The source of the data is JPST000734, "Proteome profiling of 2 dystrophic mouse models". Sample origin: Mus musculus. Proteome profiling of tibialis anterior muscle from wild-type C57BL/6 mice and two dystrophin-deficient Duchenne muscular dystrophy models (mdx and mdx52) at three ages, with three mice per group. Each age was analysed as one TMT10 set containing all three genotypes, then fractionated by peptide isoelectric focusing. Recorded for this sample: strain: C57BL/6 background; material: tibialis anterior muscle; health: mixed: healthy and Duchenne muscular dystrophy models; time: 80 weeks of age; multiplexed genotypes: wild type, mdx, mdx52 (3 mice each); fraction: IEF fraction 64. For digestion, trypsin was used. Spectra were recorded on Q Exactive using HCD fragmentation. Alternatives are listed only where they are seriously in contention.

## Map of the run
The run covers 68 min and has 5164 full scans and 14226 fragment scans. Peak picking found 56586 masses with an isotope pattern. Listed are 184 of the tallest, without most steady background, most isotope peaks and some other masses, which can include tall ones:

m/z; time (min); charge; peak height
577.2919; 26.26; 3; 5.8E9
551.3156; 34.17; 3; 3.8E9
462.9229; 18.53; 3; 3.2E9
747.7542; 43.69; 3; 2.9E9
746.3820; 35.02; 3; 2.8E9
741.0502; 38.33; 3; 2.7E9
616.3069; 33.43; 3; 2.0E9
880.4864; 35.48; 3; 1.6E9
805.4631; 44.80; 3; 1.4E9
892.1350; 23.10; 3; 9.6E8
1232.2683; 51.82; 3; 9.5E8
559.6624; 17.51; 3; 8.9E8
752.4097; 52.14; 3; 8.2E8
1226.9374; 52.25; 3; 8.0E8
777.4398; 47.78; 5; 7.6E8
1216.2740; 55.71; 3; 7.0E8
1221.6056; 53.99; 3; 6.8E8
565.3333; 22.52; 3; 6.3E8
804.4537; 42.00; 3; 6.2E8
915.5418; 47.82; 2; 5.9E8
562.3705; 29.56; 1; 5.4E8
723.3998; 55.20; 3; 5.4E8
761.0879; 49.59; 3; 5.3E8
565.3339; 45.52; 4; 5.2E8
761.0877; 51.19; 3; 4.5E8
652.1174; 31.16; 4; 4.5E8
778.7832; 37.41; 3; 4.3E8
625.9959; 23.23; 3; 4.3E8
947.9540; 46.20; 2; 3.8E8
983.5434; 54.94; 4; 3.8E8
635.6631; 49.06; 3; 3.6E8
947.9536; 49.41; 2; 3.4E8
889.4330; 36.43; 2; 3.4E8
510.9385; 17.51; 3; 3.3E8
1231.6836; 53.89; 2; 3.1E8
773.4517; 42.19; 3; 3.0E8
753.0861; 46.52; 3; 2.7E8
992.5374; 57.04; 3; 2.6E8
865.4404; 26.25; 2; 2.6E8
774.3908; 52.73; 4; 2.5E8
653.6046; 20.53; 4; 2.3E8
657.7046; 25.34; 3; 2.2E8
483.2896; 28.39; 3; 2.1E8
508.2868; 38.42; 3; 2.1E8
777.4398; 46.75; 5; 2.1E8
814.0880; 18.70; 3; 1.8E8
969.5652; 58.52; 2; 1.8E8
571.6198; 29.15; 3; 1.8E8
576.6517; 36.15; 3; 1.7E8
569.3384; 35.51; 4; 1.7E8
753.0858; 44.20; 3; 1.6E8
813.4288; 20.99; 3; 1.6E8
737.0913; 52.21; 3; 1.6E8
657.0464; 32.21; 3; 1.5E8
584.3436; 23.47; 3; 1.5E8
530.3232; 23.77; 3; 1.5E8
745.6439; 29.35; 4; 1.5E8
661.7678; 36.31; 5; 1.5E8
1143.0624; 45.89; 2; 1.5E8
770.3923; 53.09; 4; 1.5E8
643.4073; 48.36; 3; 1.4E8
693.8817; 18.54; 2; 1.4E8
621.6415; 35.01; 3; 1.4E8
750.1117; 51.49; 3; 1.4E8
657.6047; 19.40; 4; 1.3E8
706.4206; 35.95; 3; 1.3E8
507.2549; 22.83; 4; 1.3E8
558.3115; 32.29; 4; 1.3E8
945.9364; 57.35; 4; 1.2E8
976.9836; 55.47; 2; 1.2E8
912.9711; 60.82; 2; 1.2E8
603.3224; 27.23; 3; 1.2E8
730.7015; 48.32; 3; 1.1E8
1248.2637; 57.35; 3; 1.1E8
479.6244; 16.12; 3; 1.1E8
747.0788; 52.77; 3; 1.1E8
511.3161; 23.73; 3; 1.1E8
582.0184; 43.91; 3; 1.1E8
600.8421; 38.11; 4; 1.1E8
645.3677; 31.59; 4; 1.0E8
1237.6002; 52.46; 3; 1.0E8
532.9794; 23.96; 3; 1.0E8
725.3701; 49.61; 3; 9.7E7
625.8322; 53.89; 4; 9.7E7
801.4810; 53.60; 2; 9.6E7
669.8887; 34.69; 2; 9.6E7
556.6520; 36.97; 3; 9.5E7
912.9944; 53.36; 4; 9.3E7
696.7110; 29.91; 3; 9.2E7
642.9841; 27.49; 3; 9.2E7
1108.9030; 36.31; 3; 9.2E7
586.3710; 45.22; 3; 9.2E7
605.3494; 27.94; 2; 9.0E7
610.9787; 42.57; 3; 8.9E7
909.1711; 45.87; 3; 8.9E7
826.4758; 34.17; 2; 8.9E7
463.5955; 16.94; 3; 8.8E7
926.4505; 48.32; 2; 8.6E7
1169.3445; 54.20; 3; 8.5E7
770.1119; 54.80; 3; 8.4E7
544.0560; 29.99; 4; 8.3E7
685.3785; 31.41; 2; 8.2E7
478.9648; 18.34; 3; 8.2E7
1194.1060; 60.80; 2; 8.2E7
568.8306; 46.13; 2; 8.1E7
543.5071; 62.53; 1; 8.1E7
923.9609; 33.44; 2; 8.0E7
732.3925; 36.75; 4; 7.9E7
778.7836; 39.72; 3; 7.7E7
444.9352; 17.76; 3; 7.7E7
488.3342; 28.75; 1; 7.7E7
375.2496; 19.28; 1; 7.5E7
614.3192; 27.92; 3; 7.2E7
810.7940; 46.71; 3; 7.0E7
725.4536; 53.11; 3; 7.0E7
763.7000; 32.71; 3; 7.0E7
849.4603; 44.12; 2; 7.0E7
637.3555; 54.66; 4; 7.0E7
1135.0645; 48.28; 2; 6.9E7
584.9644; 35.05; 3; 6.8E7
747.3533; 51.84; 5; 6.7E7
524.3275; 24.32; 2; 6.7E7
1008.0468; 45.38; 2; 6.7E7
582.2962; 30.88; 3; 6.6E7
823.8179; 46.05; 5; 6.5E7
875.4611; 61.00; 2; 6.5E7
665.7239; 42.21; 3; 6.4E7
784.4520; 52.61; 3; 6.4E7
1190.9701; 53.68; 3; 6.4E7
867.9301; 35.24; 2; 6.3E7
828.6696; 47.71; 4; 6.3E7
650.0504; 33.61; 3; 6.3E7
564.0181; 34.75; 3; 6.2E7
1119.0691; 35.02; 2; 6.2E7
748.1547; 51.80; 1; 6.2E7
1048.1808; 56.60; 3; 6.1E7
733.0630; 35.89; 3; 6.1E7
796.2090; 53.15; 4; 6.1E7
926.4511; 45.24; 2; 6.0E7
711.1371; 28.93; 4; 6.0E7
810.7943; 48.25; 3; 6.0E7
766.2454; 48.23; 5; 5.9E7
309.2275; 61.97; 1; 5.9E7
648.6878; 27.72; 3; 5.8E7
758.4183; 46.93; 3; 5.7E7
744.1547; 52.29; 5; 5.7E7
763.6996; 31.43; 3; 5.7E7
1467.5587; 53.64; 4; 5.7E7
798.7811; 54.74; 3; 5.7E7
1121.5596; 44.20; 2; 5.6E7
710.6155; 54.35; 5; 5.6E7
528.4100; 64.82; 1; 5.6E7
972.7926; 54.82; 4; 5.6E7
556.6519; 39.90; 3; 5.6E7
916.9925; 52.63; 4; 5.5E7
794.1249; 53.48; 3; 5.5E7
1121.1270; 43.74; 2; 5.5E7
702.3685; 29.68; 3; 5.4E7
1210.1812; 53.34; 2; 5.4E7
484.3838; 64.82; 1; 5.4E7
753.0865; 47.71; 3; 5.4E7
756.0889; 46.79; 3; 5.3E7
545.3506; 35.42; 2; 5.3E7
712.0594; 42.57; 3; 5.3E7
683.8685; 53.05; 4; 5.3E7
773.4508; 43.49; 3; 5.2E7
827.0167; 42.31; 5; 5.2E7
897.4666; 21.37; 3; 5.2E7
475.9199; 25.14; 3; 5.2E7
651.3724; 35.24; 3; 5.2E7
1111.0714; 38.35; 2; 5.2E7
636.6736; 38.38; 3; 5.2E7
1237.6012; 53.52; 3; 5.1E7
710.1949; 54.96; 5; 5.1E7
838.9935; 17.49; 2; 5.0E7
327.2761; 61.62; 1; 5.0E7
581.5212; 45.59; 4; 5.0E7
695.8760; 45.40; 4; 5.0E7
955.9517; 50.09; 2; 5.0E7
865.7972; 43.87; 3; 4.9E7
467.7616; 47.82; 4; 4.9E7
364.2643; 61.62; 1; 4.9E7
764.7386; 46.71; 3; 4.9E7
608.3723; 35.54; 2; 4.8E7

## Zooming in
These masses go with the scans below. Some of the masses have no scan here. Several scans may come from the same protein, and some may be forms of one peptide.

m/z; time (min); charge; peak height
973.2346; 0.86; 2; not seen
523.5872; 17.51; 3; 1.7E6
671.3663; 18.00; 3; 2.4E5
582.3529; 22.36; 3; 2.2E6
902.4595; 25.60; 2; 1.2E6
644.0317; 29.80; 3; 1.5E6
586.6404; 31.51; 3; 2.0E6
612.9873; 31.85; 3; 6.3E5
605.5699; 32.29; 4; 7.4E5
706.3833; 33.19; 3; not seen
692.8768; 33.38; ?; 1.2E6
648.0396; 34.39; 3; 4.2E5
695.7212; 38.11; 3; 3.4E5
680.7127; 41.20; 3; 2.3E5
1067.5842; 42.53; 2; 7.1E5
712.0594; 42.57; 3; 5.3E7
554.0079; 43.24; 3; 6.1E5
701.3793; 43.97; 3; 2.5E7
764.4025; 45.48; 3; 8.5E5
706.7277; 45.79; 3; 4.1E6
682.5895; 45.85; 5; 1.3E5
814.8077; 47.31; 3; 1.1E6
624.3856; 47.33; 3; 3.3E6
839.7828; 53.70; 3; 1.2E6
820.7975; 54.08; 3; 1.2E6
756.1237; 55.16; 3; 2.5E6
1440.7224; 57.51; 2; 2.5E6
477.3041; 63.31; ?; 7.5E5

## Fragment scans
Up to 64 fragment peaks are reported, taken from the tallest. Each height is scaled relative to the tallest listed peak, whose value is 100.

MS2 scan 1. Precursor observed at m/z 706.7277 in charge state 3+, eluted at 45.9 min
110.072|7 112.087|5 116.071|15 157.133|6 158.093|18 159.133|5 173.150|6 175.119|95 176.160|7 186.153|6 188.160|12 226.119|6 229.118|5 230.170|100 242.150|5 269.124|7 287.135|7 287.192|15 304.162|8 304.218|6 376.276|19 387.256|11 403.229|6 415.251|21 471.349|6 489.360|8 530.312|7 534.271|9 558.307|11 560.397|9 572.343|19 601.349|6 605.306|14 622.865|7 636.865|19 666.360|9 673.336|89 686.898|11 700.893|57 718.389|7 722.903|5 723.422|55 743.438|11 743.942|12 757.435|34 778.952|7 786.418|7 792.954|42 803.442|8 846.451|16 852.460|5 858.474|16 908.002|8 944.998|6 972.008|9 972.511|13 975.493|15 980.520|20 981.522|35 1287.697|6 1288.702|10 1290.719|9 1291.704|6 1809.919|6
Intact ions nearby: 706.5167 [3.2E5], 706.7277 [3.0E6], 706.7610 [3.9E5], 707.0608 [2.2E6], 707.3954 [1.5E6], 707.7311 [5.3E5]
Marked peaks: immonium R-NH3 at 112.087 | y1-NH3 at 158.093 | y1 at 175.119 | internal DL at 229.118 | intact tag at 230.170 | internal QL at 242.150 | y2-NH3 at 287.135 | b1 at 287.192 | y2 at 304.162 | a2 at 387.256 | y3 at 403.229 | b2 at 415.251 | internal LK(tmt) at 471.349 | a3 at 530.312 | y4 at 534.271 | b3 at 558.307 | b6^2+ at 572.343 | y5 at 605.306 | b7^2+ at 636.865 | b4 at 673.336 | b8^2+ at 700.893 | y6 at 718.389 | y10^2+ at 723.422 | b9^2+ at 757.435 | b5 at 786.418 | b10^2+ at 792.954 | y7 at 846.451 | y12^2+ at 852.460 | b11^2+ at 858.474 | b12^2+ at 908.002 | y8 at 975.493
Putative peptide: (tmt)-GQE(me)DLK(tmt)EQLAMVER
Probability: 90%
From: Myosin-1 (Myh1, Q5SX40) (or a close relative)

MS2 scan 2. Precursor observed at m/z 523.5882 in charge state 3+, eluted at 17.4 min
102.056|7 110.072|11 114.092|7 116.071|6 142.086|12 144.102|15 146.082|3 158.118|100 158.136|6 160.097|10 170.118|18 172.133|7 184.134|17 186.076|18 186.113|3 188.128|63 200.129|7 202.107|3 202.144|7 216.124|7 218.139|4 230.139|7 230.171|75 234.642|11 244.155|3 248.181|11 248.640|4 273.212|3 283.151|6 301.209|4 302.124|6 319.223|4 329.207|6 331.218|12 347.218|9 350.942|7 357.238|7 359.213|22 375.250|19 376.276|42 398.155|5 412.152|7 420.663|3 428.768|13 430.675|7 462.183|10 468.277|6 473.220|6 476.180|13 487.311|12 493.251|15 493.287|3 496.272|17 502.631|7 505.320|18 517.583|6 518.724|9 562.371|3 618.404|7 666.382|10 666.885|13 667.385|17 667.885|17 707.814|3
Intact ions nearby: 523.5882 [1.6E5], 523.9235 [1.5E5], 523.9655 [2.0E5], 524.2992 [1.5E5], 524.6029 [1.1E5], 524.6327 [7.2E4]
Marked peaks: immonium E at 102.056 | immonium H at 110.072 | intact tag at 230.171 | y2-H2O^2+ at 244.155 | b2^2+ at 248.640 | a1 at 331.218 | b1 at 359.213 | y1 at 376.276 | b4^2+ at 412.152 | a2 at 468.277 | b5^2+ at 476.180 | y2-H2O at 487.311 | b2 at 496.272 | y2 at 505.320 | parent-H2O^3+ at 517.583 | y3 at 618.404
Putative peptide: (tmt)-EHC(cam)EQLEK(tmt) plus a calcium ion in place of two protons (+37.947 Da), site not determined
Probability: 90%
From: Cytochrome b-c1 complex subunit 6, mitochondrial (Uqcrh, P99028)

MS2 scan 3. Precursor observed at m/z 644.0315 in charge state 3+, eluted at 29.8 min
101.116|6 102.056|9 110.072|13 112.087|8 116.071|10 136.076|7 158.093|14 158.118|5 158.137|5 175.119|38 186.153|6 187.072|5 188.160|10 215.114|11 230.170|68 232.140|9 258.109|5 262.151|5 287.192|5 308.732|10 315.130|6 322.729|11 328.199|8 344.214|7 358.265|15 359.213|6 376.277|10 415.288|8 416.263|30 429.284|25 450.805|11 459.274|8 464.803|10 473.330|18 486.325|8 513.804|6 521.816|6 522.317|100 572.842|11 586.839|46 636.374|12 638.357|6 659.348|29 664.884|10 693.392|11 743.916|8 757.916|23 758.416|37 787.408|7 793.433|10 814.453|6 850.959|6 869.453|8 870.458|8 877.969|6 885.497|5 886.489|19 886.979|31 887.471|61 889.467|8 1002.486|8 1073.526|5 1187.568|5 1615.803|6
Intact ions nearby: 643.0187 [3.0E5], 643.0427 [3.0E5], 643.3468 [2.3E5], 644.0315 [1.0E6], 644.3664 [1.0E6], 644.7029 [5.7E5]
Marked peaks: immonium E at 102.056 | immonium R-NH3 at 112.087 | y1-NH3 at 158.093 | y1 at 175.119 | internal AD at 187.072 | y2-NH3 at 215.114 | intact tag at 230.170 | y2 at 232.140 | internal GEA at 258.109 | b1 at 287.192 | internal GGEA at 315.130 | b2^2+ at 322.729 | y3-NH3 at 328.199 | y4 at 416.263 | b4^2+ at 429.284 | b5^2+ at 464.803 | b6-NH3^2+ at 513.804 | b6^2+ at 522.317 | b7^2+ at 586.839 | b8^2+ at 636.374 | parent-NH3^3+ at 638.357 | y7 at 659.348 | b9^2+ at 664.884 | b10^2+ at 693.392 | b11^2+ at 757.916 | y8 at 758.416 | b12^2+ at 793.433 | y9-H2O at 869.453 | y9-H2O 13C at 870.458 | y10 at 1002.486 | y11 at 1073.526 | y12 at 1187.568
Putative peptide: (tmt)-GK(tmt)VNADEVGGEALGR
Probability: 99%
From: Beta-globin (Hbbt1, A8DUK2)

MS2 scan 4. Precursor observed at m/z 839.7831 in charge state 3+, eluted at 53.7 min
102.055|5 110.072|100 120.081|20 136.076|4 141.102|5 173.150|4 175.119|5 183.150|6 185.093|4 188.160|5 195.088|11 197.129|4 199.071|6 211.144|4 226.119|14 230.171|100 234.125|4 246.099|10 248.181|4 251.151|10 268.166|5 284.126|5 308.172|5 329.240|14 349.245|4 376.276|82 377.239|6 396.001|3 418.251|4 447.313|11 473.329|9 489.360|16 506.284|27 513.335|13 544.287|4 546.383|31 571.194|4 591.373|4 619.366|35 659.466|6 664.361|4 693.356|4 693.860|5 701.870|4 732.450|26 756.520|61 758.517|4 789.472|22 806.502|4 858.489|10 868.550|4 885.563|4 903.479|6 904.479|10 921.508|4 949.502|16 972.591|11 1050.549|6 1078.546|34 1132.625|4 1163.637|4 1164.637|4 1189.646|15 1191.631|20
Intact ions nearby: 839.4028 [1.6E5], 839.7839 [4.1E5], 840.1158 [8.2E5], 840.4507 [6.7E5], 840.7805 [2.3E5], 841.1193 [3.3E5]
Marked peaks: immonium E at 102.055 | immonium H at 110.072 | immonium F at 120.081 | internal PL-CO at 183.150 | internal HG at 195.088 | internal PL at 211.144 | intact tag at 230.171 | internal LH at 251.151 | internal PLG at 268.166 | internal LHG at 308.172 | a1 at 349.245 | y1 at 376.276 | b1 at 377.239 | y2 at 489.360 | b2 at 506.284 | y3 at 546.383 | a3 at 591.373 | b3 at 619.366 | y4 at 659.466 | b10^2+ at 693.356 | b10^2+ 13C at 693.860 | b4 at 732.450 | y5 at 756.520 | b5 at 789.472 | y6 at 885.563 | a6 at 921.508 | b6 at 949.502 | y7 at 972.591 | a7 at 1050.549 | b7 at 1078.546 | y8 at 1132.625 | a8 at 1163.637 | a8 13C at 1164.637 | y9 at 1189.646 | b8 at 1191.631
Putative peptide: (tmt)-FELLGC(cam)ELHGC(cam)SEPLGLK(tmt)
Probability: 99%
From: Lactadherin (Mfge8, P21956)

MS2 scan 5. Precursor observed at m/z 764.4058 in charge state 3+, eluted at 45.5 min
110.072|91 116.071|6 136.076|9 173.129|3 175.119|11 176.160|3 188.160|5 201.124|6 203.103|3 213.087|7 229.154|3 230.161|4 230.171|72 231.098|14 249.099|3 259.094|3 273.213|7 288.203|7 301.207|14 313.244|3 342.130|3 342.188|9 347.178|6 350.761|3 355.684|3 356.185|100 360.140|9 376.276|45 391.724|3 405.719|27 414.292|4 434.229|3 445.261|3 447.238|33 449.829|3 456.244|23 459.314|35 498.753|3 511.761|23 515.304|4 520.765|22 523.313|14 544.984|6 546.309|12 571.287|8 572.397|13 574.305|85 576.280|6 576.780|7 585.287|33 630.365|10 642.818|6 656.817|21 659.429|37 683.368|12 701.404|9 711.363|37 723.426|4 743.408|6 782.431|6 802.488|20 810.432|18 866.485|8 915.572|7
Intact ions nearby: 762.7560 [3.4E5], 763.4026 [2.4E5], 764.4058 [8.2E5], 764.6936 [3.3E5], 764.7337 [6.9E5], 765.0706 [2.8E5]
Marked peaks: immonium H at 110.072 | internal VT-CO at 173.129 | internal VT at 201.124 | internal TE-CO at 203.103 | internal TE-H2O at 213.087 | intact tag at 230.171 | internal TE at 231.098 | internal EE at 259.094 | a1 at 273.213 | b1 at 301.207 | internal TEE-H2O at 342.130 | b5-H2O^2+ at 347.178 | b5^2+ at 356.185 | internal TEE at 360.140 | y1 at 376.276 | b6^2+ at 405.719 | b3 at 445.261 | b7-H2O^2+ at 447.238 | b7^2+ at 456.244 | y2-CH4SO at 459.314 | b8-H2O^2+ at 511.761 | b8^2+ at 520.765 | y2 at 523.313 | a4 at 546.309 | y3-CH4SO at 572.397 | b4 at 574.305 | b9-H2O^2+ at 576.280 | b9-H2O^2+ 13C at 576.780 | b9^2+ at 585.287 | b10^2+ at 656.817 | y4-CH4SO at 659.429 | a5 at 683.368 | b5 at 711.363 | y4 at 723.426 | y5-CH4SO at 802.488 | b6 at 810.432 | y5 at 866.485 | y6-CH4SO at 915.572
Putative peptide: (tmt)-ASGEHVTEEE(me)IE(me)SLM(ox)K(tmt)
Probability: 85%
From: Troponin C, skeletal muscle (Tnnc2, P20801)

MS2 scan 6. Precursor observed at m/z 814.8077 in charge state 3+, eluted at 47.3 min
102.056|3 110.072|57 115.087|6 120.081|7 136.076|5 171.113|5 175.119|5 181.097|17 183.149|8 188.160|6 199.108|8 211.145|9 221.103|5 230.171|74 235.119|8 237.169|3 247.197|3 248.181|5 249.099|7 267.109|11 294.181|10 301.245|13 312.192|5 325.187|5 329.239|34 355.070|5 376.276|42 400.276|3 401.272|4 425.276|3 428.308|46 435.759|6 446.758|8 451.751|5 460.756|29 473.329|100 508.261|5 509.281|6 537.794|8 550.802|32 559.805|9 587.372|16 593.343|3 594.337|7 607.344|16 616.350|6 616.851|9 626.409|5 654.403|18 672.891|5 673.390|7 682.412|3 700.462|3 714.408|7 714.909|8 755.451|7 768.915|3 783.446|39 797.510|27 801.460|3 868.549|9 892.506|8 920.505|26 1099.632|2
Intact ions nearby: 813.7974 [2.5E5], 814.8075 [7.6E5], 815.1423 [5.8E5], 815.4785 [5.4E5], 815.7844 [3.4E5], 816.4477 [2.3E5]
Marked peaks: immonium E at 102.056 | immonium H at 110.072 | internal PT-CO at 171.113 | internal PT-H2O at 181.097 | internal PL-CO at 183.149 | internal PT at 199.108 | internal PL at 211.145 | intact tag at 230.171 | internal HP at 235.119 | y2^2+ at 237.169 | internal PTL-H2O at 294.181 | a1 at 301.245 | internal PTL at 312.192 | internal PLN at 325.187 | b1 at 329.239 | y1 at 376.276 | b2 at 400.276 | internal PTLL at 425.276 | b6-H2O^2+ at 451.751 | b6^2+ at 460.756 | y2 at 473.329 | b7^2+ at 509.281 | b8-H2O^2+ at 550.802 | b8^2+ at 559.805 | y3 at 587.372 | b9-H2O^2+ at 607.344 | b9^2+ at 616.350 | b9^2+ 13C at 616.851 | b10^2+ at 672.891 | b10^2+ 13C at 673.390 | y4 at 700.462 | b11-H2O^2+ at 714.408 | b11-H2O^2+ 13C at 714.909 | a5 at 755.451 | b5 at 783.446 | y5 at 797.510 | y6 at 868.549 | a6 at 892.506 | b6 at 920.505
Putative peptide: (tmt)-VAPE(me)E(me)HPTLLTEAPLNPK(tmt)
Probability: 90%
From: Actin, alpha skeletal muscle (Acta1, P68134) (or a close relative)

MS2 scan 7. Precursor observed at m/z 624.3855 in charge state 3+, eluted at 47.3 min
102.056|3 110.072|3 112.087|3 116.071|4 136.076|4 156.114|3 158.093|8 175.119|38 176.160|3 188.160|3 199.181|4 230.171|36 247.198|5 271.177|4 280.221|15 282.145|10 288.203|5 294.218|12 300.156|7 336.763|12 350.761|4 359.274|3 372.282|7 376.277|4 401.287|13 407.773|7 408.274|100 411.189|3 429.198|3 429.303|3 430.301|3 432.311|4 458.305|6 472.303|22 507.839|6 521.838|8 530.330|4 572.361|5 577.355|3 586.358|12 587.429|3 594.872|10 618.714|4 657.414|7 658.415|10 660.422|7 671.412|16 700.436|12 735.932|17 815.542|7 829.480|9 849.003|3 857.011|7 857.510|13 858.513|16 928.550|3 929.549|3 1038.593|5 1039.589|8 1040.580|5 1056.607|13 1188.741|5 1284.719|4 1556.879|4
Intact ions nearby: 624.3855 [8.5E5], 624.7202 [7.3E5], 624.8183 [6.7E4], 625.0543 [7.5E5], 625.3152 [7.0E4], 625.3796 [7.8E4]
Marked peaks: immonium E at 102.056 | immonium R-NH3 at 112.087 | y1-NH3 at 158.093 | y1 at 175.119 | intact tag at 230.171 | y2-NH3 at 271.177 | internal EK(ac)-H2O at 282.145 | y2 at 288.203 | b1^2+ at 294.218 | internal EK(ac) at 300.156 | b2^2+ at 350.761 | y3 at 401.287 | b3^2+ at 408.274 | internal EK(ac)E-H2O at 411.189 | internal EK(ac)E at 429.198 | b4^2+ at 472.303 | b5^2+ at 521.838 | y4 at 530.330 | b6-H2O^2+ at 577.355 | b6^2+ at 586.358 | b1 at 587.429 | parent-NH3^3+ at 618.714 | b7^2+ at 671.412 | y5 at 700.436 | b8^2+ at 735.932 | b3 at 815.542 | y6 at 829.480 | y7 at 928.550 | y7 13C at 929.549 | y8-H2O at 1038.593 | y8-NH3 at 1039.589 | y8 at 1056.607 | y10 at 1284.719
Putative peptide: (tmt)-K(tmt)LDQVEK(ac)ELLR
Probability: 90%
From: ATP synthase peripheral stalk subunit OSCP, mitochondrial (Atp5po, Q9DB20)

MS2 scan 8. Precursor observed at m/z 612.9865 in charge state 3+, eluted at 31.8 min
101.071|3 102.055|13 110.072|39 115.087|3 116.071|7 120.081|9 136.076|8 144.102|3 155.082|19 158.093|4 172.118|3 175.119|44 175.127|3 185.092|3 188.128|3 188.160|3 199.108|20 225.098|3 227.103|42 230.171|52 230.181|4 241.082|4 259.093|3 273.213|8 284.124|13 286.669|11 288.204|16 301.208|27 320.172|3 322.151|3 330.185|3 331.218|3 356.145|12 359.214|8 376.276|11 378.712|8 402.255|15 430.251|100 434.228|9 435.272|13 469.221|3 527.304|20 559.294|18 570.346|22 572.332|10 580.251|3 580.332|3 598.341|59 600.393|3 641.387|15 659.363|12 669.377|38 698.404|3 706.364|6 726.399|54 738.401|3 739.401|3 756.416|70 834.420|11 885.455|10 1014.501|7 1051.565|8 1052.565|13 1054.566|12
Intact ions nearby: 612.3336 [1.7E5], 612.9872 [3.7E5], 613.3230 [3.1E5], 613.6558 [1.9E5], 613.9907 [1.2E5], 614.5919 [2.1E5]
Marked peaks: immonium E at 102.055 | immonium H at 110.072 | immonium F at 120.081 | internal GP at 155.082 | y1-NH3 at 158.093 | y1 at 175.119 | internal PS at 185.092 | internal EP-CO at 199.108 | internal SH at 225.098 | internal EP at 227.103 | intact tag at 230.171 | internal EE-H2O at 241.082 | internal EE at 259.093 | a1 at 273.213 | internal GPE at 284.124 | y4^2+ at 286.669 | y2 at 288.204 | b1 at 301.208 | internal PSH at 322.151 | y5^2+ at 330.185 | internal PEE at 356.145 | y6^2+ at 378.712 | a2 at 402.255 | b2 at 430.251 | y7-H2O^2+ at 434.228 | y3 at 435.272 | internal PSHF at 469.221 | b3 at 527.304 | a4 at 570.346 | y4 at 572.332 | b4-H2O at 580.332 | b4 at 598.341 | a5 at 641.387 | y5 at 659.363 | b5 at 669.377 | a6 at 698.404 | b6 at 726.399 | y6-H2O at 738.401 | y6 at 756.416 | y7 at 885.455 | y8 at 1014.501
Putative peptide: (tmt)-AEPAAGPEEPSHFLR
Probability: 99%
From: Prickle planar cell polarity protein 3 (Prickle3, Q80VL3)

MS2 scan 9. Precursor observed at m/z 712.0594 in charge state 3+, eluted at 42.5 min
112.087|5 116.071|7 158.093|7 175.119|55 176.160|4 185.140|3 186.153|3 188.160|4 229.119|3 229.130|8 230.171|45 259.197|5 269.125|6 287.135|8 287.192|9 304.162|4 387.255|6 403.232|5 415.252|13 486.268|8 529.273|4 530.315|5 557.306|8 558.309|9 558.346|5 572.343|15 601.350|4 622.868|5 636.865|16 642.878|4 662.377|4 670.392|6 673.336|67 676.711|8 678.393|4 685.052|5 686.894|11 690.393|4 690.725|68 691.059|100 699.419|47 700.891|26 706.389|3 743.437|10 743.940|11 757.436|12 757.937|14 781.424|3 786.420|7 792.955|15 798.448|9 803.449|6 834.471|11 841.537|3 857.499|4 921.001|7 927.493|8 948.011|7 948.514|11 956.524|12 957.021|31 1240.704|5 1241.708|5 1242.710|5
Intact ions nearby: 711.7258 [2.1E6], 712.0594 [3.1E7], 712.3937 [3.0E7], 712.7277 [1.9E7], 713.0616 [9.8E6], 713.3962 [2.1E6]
Against scan 1, this peptide measures about 16.00 Da heavier. The peaks in common include that scan's b6^2+, b7^2+, b8^2+, b9^2+, b10^2+, y1, y2 and y3.
Marked peaks: immonium R-NH3 at 112.087 | y1-NH3 at 158.093 | y1 at 175.119 | intact tag at 230.171 | a1 at 259.197 | y2-NH3 at 287.135 | b1 at 287.192 | y2 at 304.162 | a2 at 387.255 | y3 at 403.232 | b2 at 415.252 | y4-CH4SO at 486.268 | a3 at 530.315 | y5-CH4SO at 557.306 | b3 at 558.309 | b6^2+ at 572.343 | b7^2+ at 636.865 | y6-CH4SO at 670.392 | b4 at 673.336 | parent-CH4SO^3+ at 690.725 | parent-CH4SO^3+ 13C at 691.059 | b8^2+ at 700.891 | parent-NH3^3+ at 706.389 | b9^2+ at 757.436 | b9^2+ 13C at 757.937 | b5 at 786.420 | b10^2+ at 792.955 | y7-CH4SO at 798.448 | y8-CH4SO at 927.493
Putative peptide: (tmt)-GQE(me)DLK(tmt)EQLAM(ox)VER
Probability: 90%
From: Myosin-1 (Myh1, Q5SX40) (or a close relative)

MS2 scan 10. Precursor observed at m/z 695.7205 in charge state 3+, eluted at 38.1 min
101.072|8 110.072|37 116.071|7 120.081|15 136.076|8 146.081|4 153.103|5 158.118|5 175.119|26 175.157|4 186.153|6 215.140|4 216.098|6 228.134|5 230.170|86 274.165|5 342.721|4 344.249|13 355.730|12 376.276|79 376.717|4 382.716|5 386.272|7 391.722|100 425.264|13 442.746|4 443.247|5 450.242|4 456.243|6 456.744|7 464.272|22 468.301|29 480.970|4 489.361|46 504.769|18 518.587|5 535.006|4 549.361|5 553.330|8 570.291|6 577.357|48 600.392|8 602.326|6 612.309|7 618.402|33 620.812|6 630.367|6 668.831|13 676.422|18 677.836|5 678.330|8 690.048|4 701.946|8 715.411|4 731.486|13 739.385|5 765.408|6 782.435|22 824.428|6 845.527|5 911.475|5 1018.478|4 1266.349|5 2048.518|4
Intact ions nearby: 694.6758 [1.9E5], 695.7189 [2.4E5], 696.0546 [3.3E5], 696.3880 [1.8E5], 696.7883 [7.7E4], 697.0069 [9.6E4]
Marked peaks: internal TN at 216.098 | internal NL at 228.134 | intact tag at 230.170 | y1 at 376.276 | b5-H2O^2+ at 382.716 | b1 at 386.272 | b5^2+ at 391.722 | b6^2+ at 456.243 | b6^2+ 13C at 456.744 | y2 at 489.361 | b7^2+ at 504.769 | b3-NH3 at 553.330 | b8^2+ at 570.291 | y3-H2O at 600.392 | y3 at 618.402 | b9^2+ at 620.812 | b10-H2O^2+ at 668.831 | b10^2+ at 677.836 | parent-NH3^3+ at 690.048 | y4 at 731.486 | b5-NH3 at 765.408 | b5 at 782.435 | y5 at 845.527 | b6 at 911.475
Putative peptide: (tmt)-RPSPDEPMTNLELK(tmt)
Probability: 99%
From: Cysteine and histidine-rich domain-containing protein 1 (Chordc1, Q9D1P4)

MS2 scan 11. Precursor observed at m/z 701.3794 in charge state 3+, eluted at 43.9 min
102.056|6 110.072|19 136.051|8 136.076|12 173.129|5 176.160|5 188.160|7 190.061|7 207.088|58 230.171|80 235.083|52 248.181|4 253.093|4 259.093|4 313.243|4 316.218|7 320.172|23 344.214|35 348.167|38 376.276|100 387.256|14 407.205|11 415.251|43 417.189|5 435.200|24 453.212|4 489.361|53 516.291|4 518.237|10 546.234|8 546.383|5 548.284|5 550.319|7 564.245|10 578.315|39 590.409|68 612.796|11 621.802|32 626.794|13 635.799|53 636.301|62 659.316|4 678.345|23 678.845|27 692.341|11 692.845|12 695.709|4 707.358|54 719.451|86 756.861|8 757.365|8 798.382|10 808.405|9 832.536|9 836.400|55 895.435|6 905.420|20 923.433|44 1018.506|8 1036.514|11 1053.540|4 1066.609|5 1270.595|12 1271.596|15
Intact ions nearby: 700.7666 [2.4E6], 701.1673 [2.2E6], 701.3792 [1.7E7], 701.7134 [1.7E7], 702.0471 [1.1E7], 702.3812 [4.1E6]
Marked peaks: immonium E at 102.056 | immonium H at 110.072 | immonium Y at 136.076 | internal D(-h2o)H-CO at 207.088 | intact tag at 230.171 | internal D(-h2o)H at 235.083 | internal EE at 259.093 | a1 at 316.218 | b1 at 344.214 | internal LD(-h2o)H at 348.167 | y1 at 376.276 | a2 at 387.256 | b2 at 415.251 | internal SLD(-h2o)H at 435.200 | y2 at 489.361 | a3 at 550.319 | b3 at 578.315 | y3 at 590.409 | b9-H2O^2+ at 626.794 | b9^2+ at 635.799 | b9^2+ 13C at 636.301 | b10^2+ at 692.341 | b10^2+ 13C at 692.845 | parent-NH3^3+ at 695.709 | b4 at 707.358 | y4 at 719.451 | b11^2+ at 756.861 | b11^2+ 13C at 757.365 | b12-H2O^2+ at 798.382 | a5 at 808.405 | y5 at 832.536 | b5 at 836.400 | a6 at 895.435 | b6-H2O at 905.420 | b6 at 923.433 | b7-H2O at 1018.506 | b7 at 1036.514 | y7 at 1066.609 | b9 at 1270.595 | b9 13C at 1271.596
Putative peptide: (tmt)-NAYEESLD(-h2o)HLETLK(tmt)
Probability: 85%
From: Myosin-1 (Myh1, Q5SX40)

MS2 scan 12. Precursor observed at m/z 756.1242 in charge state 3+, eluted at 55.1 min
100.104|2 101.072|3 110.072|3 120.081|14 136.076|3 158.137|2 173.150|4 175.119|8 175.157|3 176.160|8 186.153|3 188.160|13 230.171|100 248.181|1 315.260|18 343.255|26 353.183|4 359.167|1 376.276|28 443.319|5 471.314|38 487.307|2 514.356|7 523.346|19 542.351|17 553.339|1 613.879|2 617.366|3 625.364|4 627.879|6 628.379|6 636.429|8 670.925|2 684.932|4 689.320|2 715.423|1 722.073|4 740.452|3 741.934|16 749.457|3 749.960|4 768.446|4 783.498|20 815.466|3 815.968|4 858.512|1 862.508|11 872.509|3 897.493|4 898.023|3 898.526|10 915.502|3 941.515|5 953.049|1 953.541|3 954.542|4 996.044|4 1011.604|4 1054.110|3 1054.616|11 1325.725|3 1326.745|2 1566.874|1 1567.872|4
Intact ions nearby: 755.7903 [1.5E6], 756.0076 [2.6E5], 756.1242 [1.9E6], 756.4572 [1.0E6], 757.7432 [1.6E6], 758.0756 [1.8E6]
Marked peaks: immonium Q at 101.072 | immonium F at 120.081 | intact tag at 230.171 | a1 at 315.260 | b1 at 343.255 | y1 at 376.276 | a2 at 443.319 | b2 at 471.314 | internal EK(tmt) at 487.307 | a3 at 514.356 | y2 at 523.346 | b3 at 542.351 | b7^2+ at 627.879 | b7^2+ 13C at 628.379 | y3 at 636.429 | y7^2+ at 684.932 | internal EK(tmt)LD at 715.423 | y8-H2O^2+ at 740.452 | b9^2+ at 741.934 | y8^2+ at 749.457 | y8^2+ 13C at 749.960 | b5 at 768.446 | y4 at 783.498 | b10^2+ at 815.466 | b10^2+ 13C at 815.968 | y10^2+ at 862.508 | b6 at 897.493 | y11^2+ at 898.023 | y5 at 898.526 | internal PEEK(tmt)LD at 941.515 | y12-H2O^2+ at 953.049 | y12-NH3^2+ at 953.541 | y6 at 1011.604
Putative peptide: (tmt)-LQAPEEK(tmt)LDFLFK(tmt) via the M+1 peak
Probability: 99%
From: Beta-taxilin (Txlnb, Q8VBT1)

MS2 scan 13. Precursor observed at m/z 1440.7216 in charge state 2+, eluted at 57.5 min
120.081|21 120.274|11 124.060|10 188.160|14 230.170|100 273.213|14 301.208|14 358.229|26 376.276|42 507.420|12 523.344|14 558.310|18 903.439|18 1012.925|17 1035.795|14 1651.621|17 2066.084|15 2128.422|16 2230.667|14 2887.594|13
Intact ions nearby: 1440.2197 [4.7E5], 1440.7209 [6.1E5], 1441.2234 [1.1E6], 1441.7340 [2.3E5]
Marked peaks: nothing assigned
Putative peptide: unknown

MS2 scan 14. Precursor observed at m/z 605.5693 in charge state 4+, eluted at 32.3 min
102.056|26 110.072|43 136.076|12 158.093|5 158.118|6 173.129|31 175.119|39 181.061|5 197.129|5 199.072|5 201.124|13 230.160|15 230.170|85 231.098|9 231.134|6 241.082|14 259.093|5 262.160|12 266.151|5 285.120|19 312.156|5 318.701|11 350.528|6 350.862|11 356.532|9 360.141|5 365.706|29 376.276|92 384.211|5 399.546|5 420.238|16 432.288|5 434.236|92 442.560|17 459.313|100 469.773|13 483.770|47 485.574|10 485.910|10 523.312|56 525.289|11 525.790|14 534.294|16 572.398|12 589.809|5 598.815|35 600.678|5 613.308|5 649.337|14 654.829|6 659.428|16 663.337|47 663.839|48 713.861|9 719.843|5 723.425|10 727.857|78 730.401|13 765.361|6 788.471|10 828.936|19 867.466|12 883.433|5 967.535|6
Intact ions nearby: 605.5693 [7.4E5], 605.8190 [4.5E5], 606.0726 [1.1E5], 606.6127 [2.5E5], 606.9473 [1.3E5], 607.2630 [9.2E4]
Relative to scan 5, the neutral mass is about 128.05 Da heavier. Shared peaks include that scan's y1, y2 and y4.
Marked peaks: immonium E at 102.056 | immonium H at 110.072 | internal VT-CO at 173.129 | internal VT at 201.124 | y2-CH4SO^2+ at 230.160 | intact tag at 230.170 | internal TE at 231.098 | internal EE-H2O at 241.082 | internal EE at 259.093 | y2^2+ at 262.160 | y3^2+ at 318.701 | b8^3+ at 356.532 | internal TEE at 360.141 | b5^2+ at 365.706 | y1 at 376.276 | b9^3+ at 399.546 | b6^2+ at 434.236 | b10^3+ at 442.560 | y2-CH4SO at 459.313 | b7^2+ at 483.770 | b11^3+ at 485.574 | b11^3+ 13C at 485.910 | y2 at 523.312 | b8-H2O^2+ at 525.289 | b8-H2O^2+ 13C at 525.790 | b8^2+ at 534.294 | y3-CH4SO at 572.398 | b9-H2O^2+ at 589.809 | b9^2+ at 598.815 | b10-NH3^2+ at 654.829 | y4-CH4SO at 659.428 | b10^2+ at 663.337 | b10^2+ 13C at 663.839 | y4 at 723.425 | b11^2+ at 727.857 | b5 at 730.401 | y5-CH4SO at 788.471 | b6 at 867.466 | b14-H2O^2+ at 883.433
Putative peptide: (tmt)-RASGEHVTEEEIESLM(ox)K(tmt)
Probability: 99%
From: Troponin C, skeletal muscle (Tnnc2, P20801)

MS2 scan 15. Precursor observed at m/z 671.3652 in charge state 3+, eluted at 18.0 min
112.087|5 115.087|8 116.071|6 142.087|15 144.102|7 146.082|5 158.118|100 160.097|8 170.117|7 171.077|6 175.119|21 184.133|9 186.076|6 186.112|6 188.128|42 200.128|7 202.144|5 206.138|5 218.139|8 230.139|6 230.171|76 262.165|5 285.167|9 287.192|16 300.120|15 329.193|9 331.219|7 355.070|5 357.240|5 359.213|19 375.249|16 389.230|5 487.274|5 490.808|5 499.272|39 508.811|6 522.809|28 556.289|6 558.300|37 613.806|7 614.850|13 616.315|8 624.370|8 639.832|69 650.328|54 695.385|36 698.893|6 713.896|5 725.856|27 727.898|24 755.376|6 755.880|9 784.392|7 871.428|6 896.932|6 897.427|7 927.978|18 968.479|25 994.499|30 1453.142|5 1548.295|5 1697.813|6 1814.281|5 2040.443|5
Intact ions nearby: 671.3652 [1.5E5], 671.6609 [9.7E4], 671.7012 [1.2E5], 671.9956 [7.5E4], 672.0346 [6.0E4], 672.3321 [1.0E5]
Marked peaks: immonium R-NH3 at 112.087 | y1 at 175.119 | intact tag at 230.171 | a1 at 331.219 | b1 at 359.213 | b2 at 487.274 | b5^2+ at 522.809 | y6 at 558.300 | b7^2+ at 614.850 | b3 at 616.315 | y12^2+ at 698.893 | b9^2+ at 727.898 | y8 at 784.392 | y9 at 871.428 | y10 at 968.479
Putative peptide: (tmt)-EQEAK(tmt)PSPEPAAGSR
Probability: 99%
From: Zinc finger protein 703 (Znf703, P0CL69)

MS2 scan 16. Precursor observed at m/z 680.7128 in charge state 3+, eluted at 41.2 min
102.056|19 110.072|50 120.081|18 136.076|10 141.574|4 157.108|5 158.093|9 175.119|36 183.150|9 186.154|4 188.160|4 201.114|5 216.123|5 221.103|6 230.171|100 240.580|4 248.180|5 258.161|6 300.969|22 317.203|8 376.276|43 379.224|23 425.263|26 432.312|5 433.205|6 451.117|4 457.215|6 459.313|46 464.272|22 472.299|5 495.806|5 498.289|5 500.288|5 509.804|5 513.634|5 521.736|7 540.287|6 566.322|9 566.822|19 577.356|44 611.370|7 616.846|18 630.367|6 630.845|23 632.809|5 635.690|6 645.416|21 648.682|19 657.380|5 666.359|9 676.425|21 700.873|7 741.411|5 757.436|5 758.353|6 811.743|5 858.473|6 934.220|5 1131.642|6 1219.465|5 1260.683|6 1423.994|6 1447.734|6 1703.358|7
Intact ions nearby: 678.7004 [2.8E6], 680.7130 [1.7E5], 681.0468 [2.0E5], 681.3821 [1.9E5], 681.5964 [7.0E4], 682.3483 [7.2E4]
Marked peaks: immonium E at 102.056 | immonium F at 120.081 | intact tag at 230.171 | b2^2+ at 258.161 | y1 at 376.276 | b4^2+ at 379.224 | y2-CH4SO at 459.313 | b2-NH3 at 498.289 | b7^2+ at 566.322 | b3-NH3 at 611.370 | b8^2+ at 630.845 | y4-CH4SO at 645.416 | b9^2+ at 666.359 | b10-H2O^2+ at 700.873 | b4 at 757.436 | b7 at 1131.642 | b8 at 1260.683
Putative peptide: (tmt)-ERIEFLNEASVM(ox)K(tmt)
Probability: 98%
From: Insulin receptor (Insr, P15208) (or a close relative)

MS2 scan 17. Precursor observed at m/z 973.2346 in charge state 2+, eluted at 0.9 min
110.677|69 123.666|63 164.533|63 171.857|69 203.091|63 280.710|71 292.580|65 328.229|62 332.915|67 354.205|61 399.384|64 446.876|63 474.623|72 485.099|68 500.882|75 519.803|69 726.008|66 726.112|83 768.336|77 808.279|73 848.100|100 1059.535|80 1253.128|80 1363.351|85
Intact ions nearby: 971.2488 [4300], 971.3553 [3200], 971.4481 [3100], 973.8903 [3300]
Marked peaks: nothing assigned
Putative peptide: unidentified

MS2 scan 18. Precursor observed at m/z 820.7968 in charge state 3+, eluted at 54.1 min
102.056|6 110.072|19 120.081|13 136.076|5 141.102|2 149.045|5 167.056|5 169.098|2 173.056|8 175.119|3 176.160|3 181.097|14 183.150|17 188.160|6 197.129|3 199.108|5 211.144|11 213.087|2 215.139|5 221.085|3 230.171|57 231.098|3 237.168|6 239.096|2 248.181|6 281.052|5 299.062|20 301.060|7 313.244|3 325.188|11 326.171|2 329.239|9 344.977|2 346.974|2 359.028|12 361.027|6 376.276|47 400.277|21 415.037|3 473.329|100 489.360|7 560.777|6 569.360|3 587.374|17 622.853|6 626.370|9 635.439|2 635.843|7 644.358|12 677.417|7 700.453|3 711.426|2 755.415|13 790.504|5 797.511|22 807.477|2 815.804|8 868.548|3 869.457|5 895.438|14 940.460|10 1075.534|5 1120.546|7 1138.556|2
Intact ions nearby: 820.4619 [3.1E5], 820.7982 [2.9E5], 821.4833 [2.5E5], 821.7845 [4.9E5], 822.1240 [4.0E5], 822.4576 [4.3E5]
Marked peaks: immonium E at 102.056 | immonium H at 110.072 | internal AP-CO at 141.102 | internal AP at 169.098 | internal PL-CO at 183.150 | internal LT-H2O at 197.129 | internal PL at 211.144 | internal TE-H2O at 213.087 | internal LT at 215.139 | intact tag at 230.171 | internal TE at 231.098 | y2^2+ at 237.168 | internal PLN at 325.188 | b1 at 329.239 | y1 at 376.276 | b2 at 400.277 | y2 at 473.329 | y3-H2O at 569.360 | y3 at 587.374 | b4 at 626.370 | y4 at 700.453 | b5 at 755.415 | y5 at 797.511 | y6 at 868.548
Putative peptide: (tmt)-VAPEEHPM(ox)LLTEAPLNPK(tmt)
Probability: 99%
From: a variant or close relative of Actin, alpha skeletal muscle (Acta1, P68134)

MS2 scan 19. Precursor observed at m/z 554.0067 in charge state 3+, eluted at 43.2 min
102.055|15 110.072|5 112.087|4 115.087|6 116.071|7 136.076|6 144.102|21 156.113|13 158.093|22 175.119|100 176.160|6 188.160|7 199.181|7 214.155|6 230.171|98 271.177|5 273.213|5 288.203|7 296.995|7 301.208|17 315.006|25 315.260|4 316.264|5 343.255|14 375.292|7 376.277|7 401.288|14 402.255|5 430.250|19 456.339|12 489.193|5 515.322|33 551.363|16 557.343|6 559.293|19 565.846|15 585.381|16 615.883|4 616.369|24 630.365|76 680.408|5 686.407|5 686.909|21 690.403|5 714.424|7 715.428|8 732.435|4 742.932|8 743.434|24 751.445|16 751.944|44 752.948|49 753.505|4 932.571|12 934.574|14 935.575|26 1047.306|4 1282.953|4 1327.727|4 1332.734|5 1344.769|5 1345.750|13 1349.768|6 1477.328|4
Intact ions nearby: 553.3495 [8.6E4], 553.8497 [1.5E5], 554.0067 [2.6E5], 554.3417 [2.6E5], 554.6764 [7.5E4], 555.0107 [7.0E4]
Marked peaks: immonium E at 102.055 | immonium R-NH3 at 112.087 | y1-NH3 at 158.093 | y1 at 175.119 | intact tag at 230.171 | y2-NH3 at 271.177 | a1 at 273.213 | y2 at 288.203 | b1 at 301.208 | y3 at 401.288 | a2 at 402.255 | b2 at 430.250 | b5^2+ at 515.322 | y7^2+ at 551.363 | b3 at 559.293 | b6^2+ at 565.846 | y8^2+ at 615.883 | b7^2+ at 630.365 | y9^2+ at 680.408 | b8^2+ at 686.909
Putative peptide: (tmt)-AEELK(tmt)TELLR
Probability: 99%
From: STAM-binding protein (Stambp, Q9CQ26)

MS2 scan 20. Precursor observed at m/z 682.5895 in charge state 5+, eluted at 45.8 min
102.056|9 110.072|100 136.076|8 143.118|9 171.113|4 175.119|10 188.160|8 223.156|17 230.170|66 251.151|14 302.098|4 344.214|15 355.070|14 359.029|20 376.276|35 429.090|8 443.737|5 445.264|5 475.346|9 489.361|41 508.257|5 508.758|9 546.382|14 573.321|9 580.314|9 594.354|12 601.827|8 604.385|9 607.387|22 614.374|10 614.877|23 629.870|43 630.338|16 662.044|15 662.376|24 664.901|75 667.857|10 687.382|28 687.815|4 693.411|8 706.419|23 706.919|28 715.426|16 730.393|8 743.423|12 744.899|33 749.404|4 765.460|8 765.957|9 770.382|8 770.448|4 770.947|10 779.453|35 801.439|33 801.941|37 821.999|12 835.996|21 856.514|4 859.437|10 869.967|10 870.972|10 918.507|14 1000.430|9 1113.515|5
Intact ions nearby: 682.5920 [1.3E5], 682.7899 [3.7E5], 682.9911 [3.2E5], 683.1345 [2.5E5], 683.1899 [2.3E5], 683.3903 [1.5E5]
Marked peaks: immonium E at 102.056 | immonium H at 110.072 | internal GI-CO at 143.118 | internal GI at 171.113 | internal LH-CO at 223.156 | intact tag at 230.170 | internal LH at 251.151 | internal DDA at 302.098 | b1 at 344.214 | y1 at 376.276 | b2 at 445.264 | y2 at 489.361 | b3 at 573.321 | y13^3+ at 580.314 | y8^2+ at 594.354 | y3 at 604.385 | b7^2+ at 607.387 | y9^2+ at 629.870 | b4 at 630.338 | b8^2+ at 664.901 | y10^2+ at 687.382 | b9-H2O^2+ at 706.419 | b9-NH3^2+ at 706.919 | b9^2+ at 715.426 | b5 at 743.423 | y11^2+ at 744.899 | b10-H2O^2+ at 770.448 | b10-NH3^2+ at 770.947 | b10^2+ at 779.453 | y12^2+ at 801.439 | y12^2+ 13C at 801.941 | b11^2+ at 835.996 | b6 at 856.514 | y13^2+ at 869.967 | y6 at 918.507
Putative peptide: (tmt)-NTQGILK(tmt)DTQLHLDDALRGQEDLK(tmt)
Probability: 99%
From: Myosin-1 (Myh1, Q5SX40) (or a close relative)

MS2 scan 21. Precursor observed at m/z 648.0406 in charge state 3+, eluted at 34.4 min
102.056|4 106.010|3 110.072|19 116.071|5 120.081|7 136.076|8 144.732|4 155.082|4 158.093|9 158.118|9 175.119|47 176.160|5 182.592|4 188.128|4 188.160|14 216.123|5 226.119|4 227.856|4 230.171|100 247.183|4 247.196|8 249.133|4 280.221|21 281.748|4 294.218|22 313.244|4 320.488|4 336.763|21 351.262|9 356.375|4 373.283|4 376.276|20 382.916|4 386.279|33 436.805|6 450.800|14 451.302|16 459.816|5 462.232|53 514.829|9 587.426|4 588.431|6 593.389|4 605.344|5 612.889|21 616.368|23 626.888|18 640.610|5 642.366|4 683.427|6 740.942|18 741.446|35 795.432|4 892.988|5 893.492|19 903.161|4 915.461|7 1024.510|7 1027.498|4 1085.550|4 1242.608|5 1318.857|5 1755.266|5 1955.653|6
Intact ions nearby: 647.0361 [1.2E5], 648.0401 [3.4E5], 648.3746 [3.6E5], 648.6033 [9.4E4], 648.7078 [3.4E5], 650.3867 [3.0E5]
Marked peaks: immonium E at 102.056 | y1-NH3 at 158.093 | y1 at 175.119 | intact tag at 230.171 | b1^2+ at 294.218 | b3^2+ at 386.279 | b4^2+ at 450.800 | b4^2+ 13C at 451.302 | y4 at 462.232 | b5^2+ at 514.829 | b1 at 587.426 | b7^2+ at 626.888 | parent-NH3^3+ at 642.366 | b8^2+ at 683.427 | b9^2+ at 740.942 | y9-H2O at 1024.510 | y11 at 1242.608
Putative peptide: (tmt)-K(tmt)IAEQE(-h2o)LLDASER
Probability: 80%
Also possible: (tmt)-K(tmt)IAEQELLD(-h2o)ASER, probability 10%
The fragments leave the site open.
From: Myosin-1 (Myh1, Q5SX40) (or a close relative)

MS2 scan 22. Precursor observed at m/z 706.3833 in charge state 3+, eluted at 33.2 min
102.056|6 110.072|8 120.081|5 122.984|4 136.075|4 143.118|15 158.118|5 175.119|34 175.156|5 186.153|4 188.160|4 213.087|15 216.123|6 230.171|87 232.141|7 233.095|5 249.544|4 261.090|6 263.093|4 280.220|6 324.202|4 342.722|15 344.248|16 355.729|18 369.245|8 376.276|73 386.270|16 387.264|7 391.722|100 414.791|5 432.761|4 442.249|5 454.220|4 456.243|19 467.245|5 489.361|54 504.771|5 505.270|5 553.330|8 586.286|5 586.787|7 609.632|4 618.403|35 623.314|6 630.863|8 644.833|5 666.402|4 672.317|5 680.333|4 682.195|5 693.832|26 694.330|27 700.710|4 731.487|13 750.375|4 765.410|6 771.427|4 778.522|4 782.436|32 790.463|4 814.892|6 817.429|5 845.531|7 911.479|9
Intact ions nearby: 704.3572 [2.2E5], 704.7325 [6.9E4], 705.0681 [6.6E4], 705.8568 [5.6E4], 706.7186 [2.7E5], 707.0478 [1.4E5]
Compared with scan 10, this peptide measures about 31.99 Da heavier. The peaks in common include scan 10's b6, b6^2+, b7^2+, y1, y2, y3, y4 and y5. Shifted by that mass, divided by the ion's charge: scan 10's b8^2+ to 586.286, b10^2+ to 693.832.
Marked peaks: immonium E at 102.056 | internal PD at 213.087 | intact tag at 230.171 | internal PM(diox)-CO at 233.095 | internal PM(diox) at 261.090 | y1 at 376.276 | b1 at 386.270 | b5^2+ at 391.722 | b6^2+ at 456.243 | y2 at 489.361 | b7^2+ at 504.771 | b7^2+ 13C at 505.270 | b3-NH3 at 553.330 | b8^2+ at 586.286 | b8^2+ 13C at 586.787 | y3 at 618.403 | b10^2+ at 693.832 | b10^2+ 13C at 694.330 | parent-NH3^3+ at 700.710 | y4 at 731.487 | b11^2+ at 750.375 | b5-NH3 at 765.410 | b5 at 782.436 | b12^2+ at 814.892 | y5 at 845.531 | b6 at 911.479
Putative peptide: (tmt)-RPSPDEPM(diox)TNLELK(tmt)
Probability: 90%
From: Cysteine and histidine-rich domain-containing protein 1 (Chordc1, Q9D1P4)

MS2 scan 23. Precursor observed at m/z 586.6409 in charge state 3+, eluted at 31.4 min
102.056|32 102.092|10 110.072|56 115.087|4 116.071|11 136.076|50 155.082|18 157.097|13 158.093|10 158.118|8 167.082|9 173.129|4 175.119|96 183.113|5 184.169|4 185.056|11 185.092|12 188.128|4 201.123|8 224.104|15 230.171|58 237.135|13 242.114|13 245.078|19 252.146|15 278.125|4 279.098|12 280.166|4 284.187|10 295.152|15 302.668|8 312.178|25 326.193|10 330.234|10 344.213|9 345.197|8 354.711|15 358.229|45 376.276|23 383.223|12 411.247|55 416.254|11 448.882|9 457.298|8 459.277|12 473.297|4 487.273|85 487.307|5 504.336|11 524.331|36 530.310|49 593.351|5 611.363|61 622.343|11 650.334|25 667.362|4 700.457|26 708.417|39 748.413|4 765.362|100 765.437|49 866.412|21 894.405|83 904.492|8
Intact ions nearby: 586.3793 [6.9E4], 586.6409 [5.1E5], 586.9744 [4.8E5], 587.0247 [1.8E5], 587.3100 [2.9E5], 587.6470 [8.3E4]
Marked peaks: nothing assigned
Putative peptide: no confident match

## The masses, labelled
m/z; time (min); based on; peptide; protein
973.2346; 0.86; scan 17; unlabelled; -
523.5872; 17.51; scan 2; (tmt)-EHC(cam)EQLEK(tmt) + a calcium ion in place of two protons (+37.947 Da) (site open); Uqcrh
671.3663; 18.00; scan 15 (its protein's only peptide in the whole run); (tmt)-EQEAK(tmt)PSPEPAAGSR; Znf703 (rests on one peptide)
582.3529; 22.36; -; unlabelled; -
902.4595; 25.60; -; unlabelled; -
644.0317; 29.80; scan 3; (tmt)-GK(tmt)VNADEVGGEALGR; Hbbt1
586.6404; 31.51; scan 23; unlabelled; -
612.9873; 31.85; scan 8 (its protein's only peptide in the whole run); (tmt)-AEPAAGPEEPSHFLR; Prickle3 (rests on one peptide)
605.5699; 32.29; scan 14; (tmt)-RASGEHVTEEEIESLM(ox)K(tmt); Tnnc2
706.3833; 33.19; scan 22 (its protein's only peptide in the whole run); (tmt)-RPSPDEPM(diox)TNLELK(tmt); Chordc1 (rests on one peptide)
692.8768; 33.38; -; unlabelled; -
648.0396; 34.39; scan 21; (tmt)-K(tmt)IAEQE(-h2o)LLDASER (site uncertain); Myh1 (or a close relative)
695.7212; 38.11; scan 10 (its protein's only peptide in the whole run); (tmt)-RPSPDEPMTNLELK(tmt); Chordc1 (rests on one peptide)
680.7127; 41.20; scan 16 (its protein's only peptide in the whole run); (tmt)-ERIEFLNEASVM(ox)K(tmt); Insr (or a close relative) (rests on one peptide)
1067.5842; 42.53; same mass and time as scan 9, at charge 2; (tmt)-GQE(me)DLK(tmt)EQLAM(ox)VER; Myh1 (or a close relative)
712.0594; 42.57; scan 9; (tmt)-GQE(me)DLK(tmt)EQLAM(ox)VER; Myh1 (or a close relative)
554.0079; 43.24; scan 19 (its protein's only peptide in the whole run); (tmt)-AEELK(tmt)TELLR; Stambp (rests on one peptide)
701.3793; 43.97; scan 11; (tmt)-NAYEESLD(-h2o)HLETLK(tmt); Myh1
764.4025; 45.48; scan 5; (tmt)-ASGEHVTEEE(me)IE(me)SLM(ox)K(tmt); Tnnc2
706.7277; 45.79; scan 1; (tmt)-GQE(me)DLK(tmt)EQLAMVER; Myh1 (or a close relative)
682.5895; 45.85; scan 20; (tmt)-NTQGILK(tmt)DTQLHLDDALRGQEDLK(tmt); Myh1 (or a close relative)
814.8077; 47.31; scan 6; (tmt)-VAPE(me)E(me)HPTLLTEAPLNPK(tmt); Acta1 (or a close relative)
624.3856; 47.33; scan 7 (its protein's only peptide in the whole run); (tmt)-K(tmt)LDQVEK(ac)ELLR; Atp5po (rests on one peptide)
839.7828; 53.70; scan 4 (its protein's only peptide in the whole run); (tmt)-FELLGC(cam)ELHGC(cam)SEPLGLK(tmt); Mfge8 (rests on one peptide)
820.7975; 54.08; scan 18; (tmt)-VAPEEHPM(ox)LLTEAPLNPK(tmt); a variant or close relative of Acta1
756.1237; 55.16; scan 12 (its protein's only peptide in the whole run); (tmt)-LQAPEEK(tmt)LDFLFK(tmt) via the M+1 peak; Txlnb (rests on one peptide)
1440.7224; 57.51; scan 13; unlabelled; -
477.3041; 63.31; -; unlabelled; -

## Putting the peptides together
- Scans 1, 9, 11, 20 and 21: 4 peptides of Myosin-1 (Myh1, Q5SX40). These scans cover residues 1493-1506, 1652-1683 and 1707-1719 of its 1942 residues. 3 of the peptides could also come from a close relative.
- Scans 5 and 14: 2 peptides of Troponin C, skeletal muscle (Tnnc2, P20801). These scans cover residues 121-137 of its 160 residues.
- Scans 6 and 18: 2 peptides of Actin, alpha skeletal muscle (Acta1, P68134) or of its close relatives.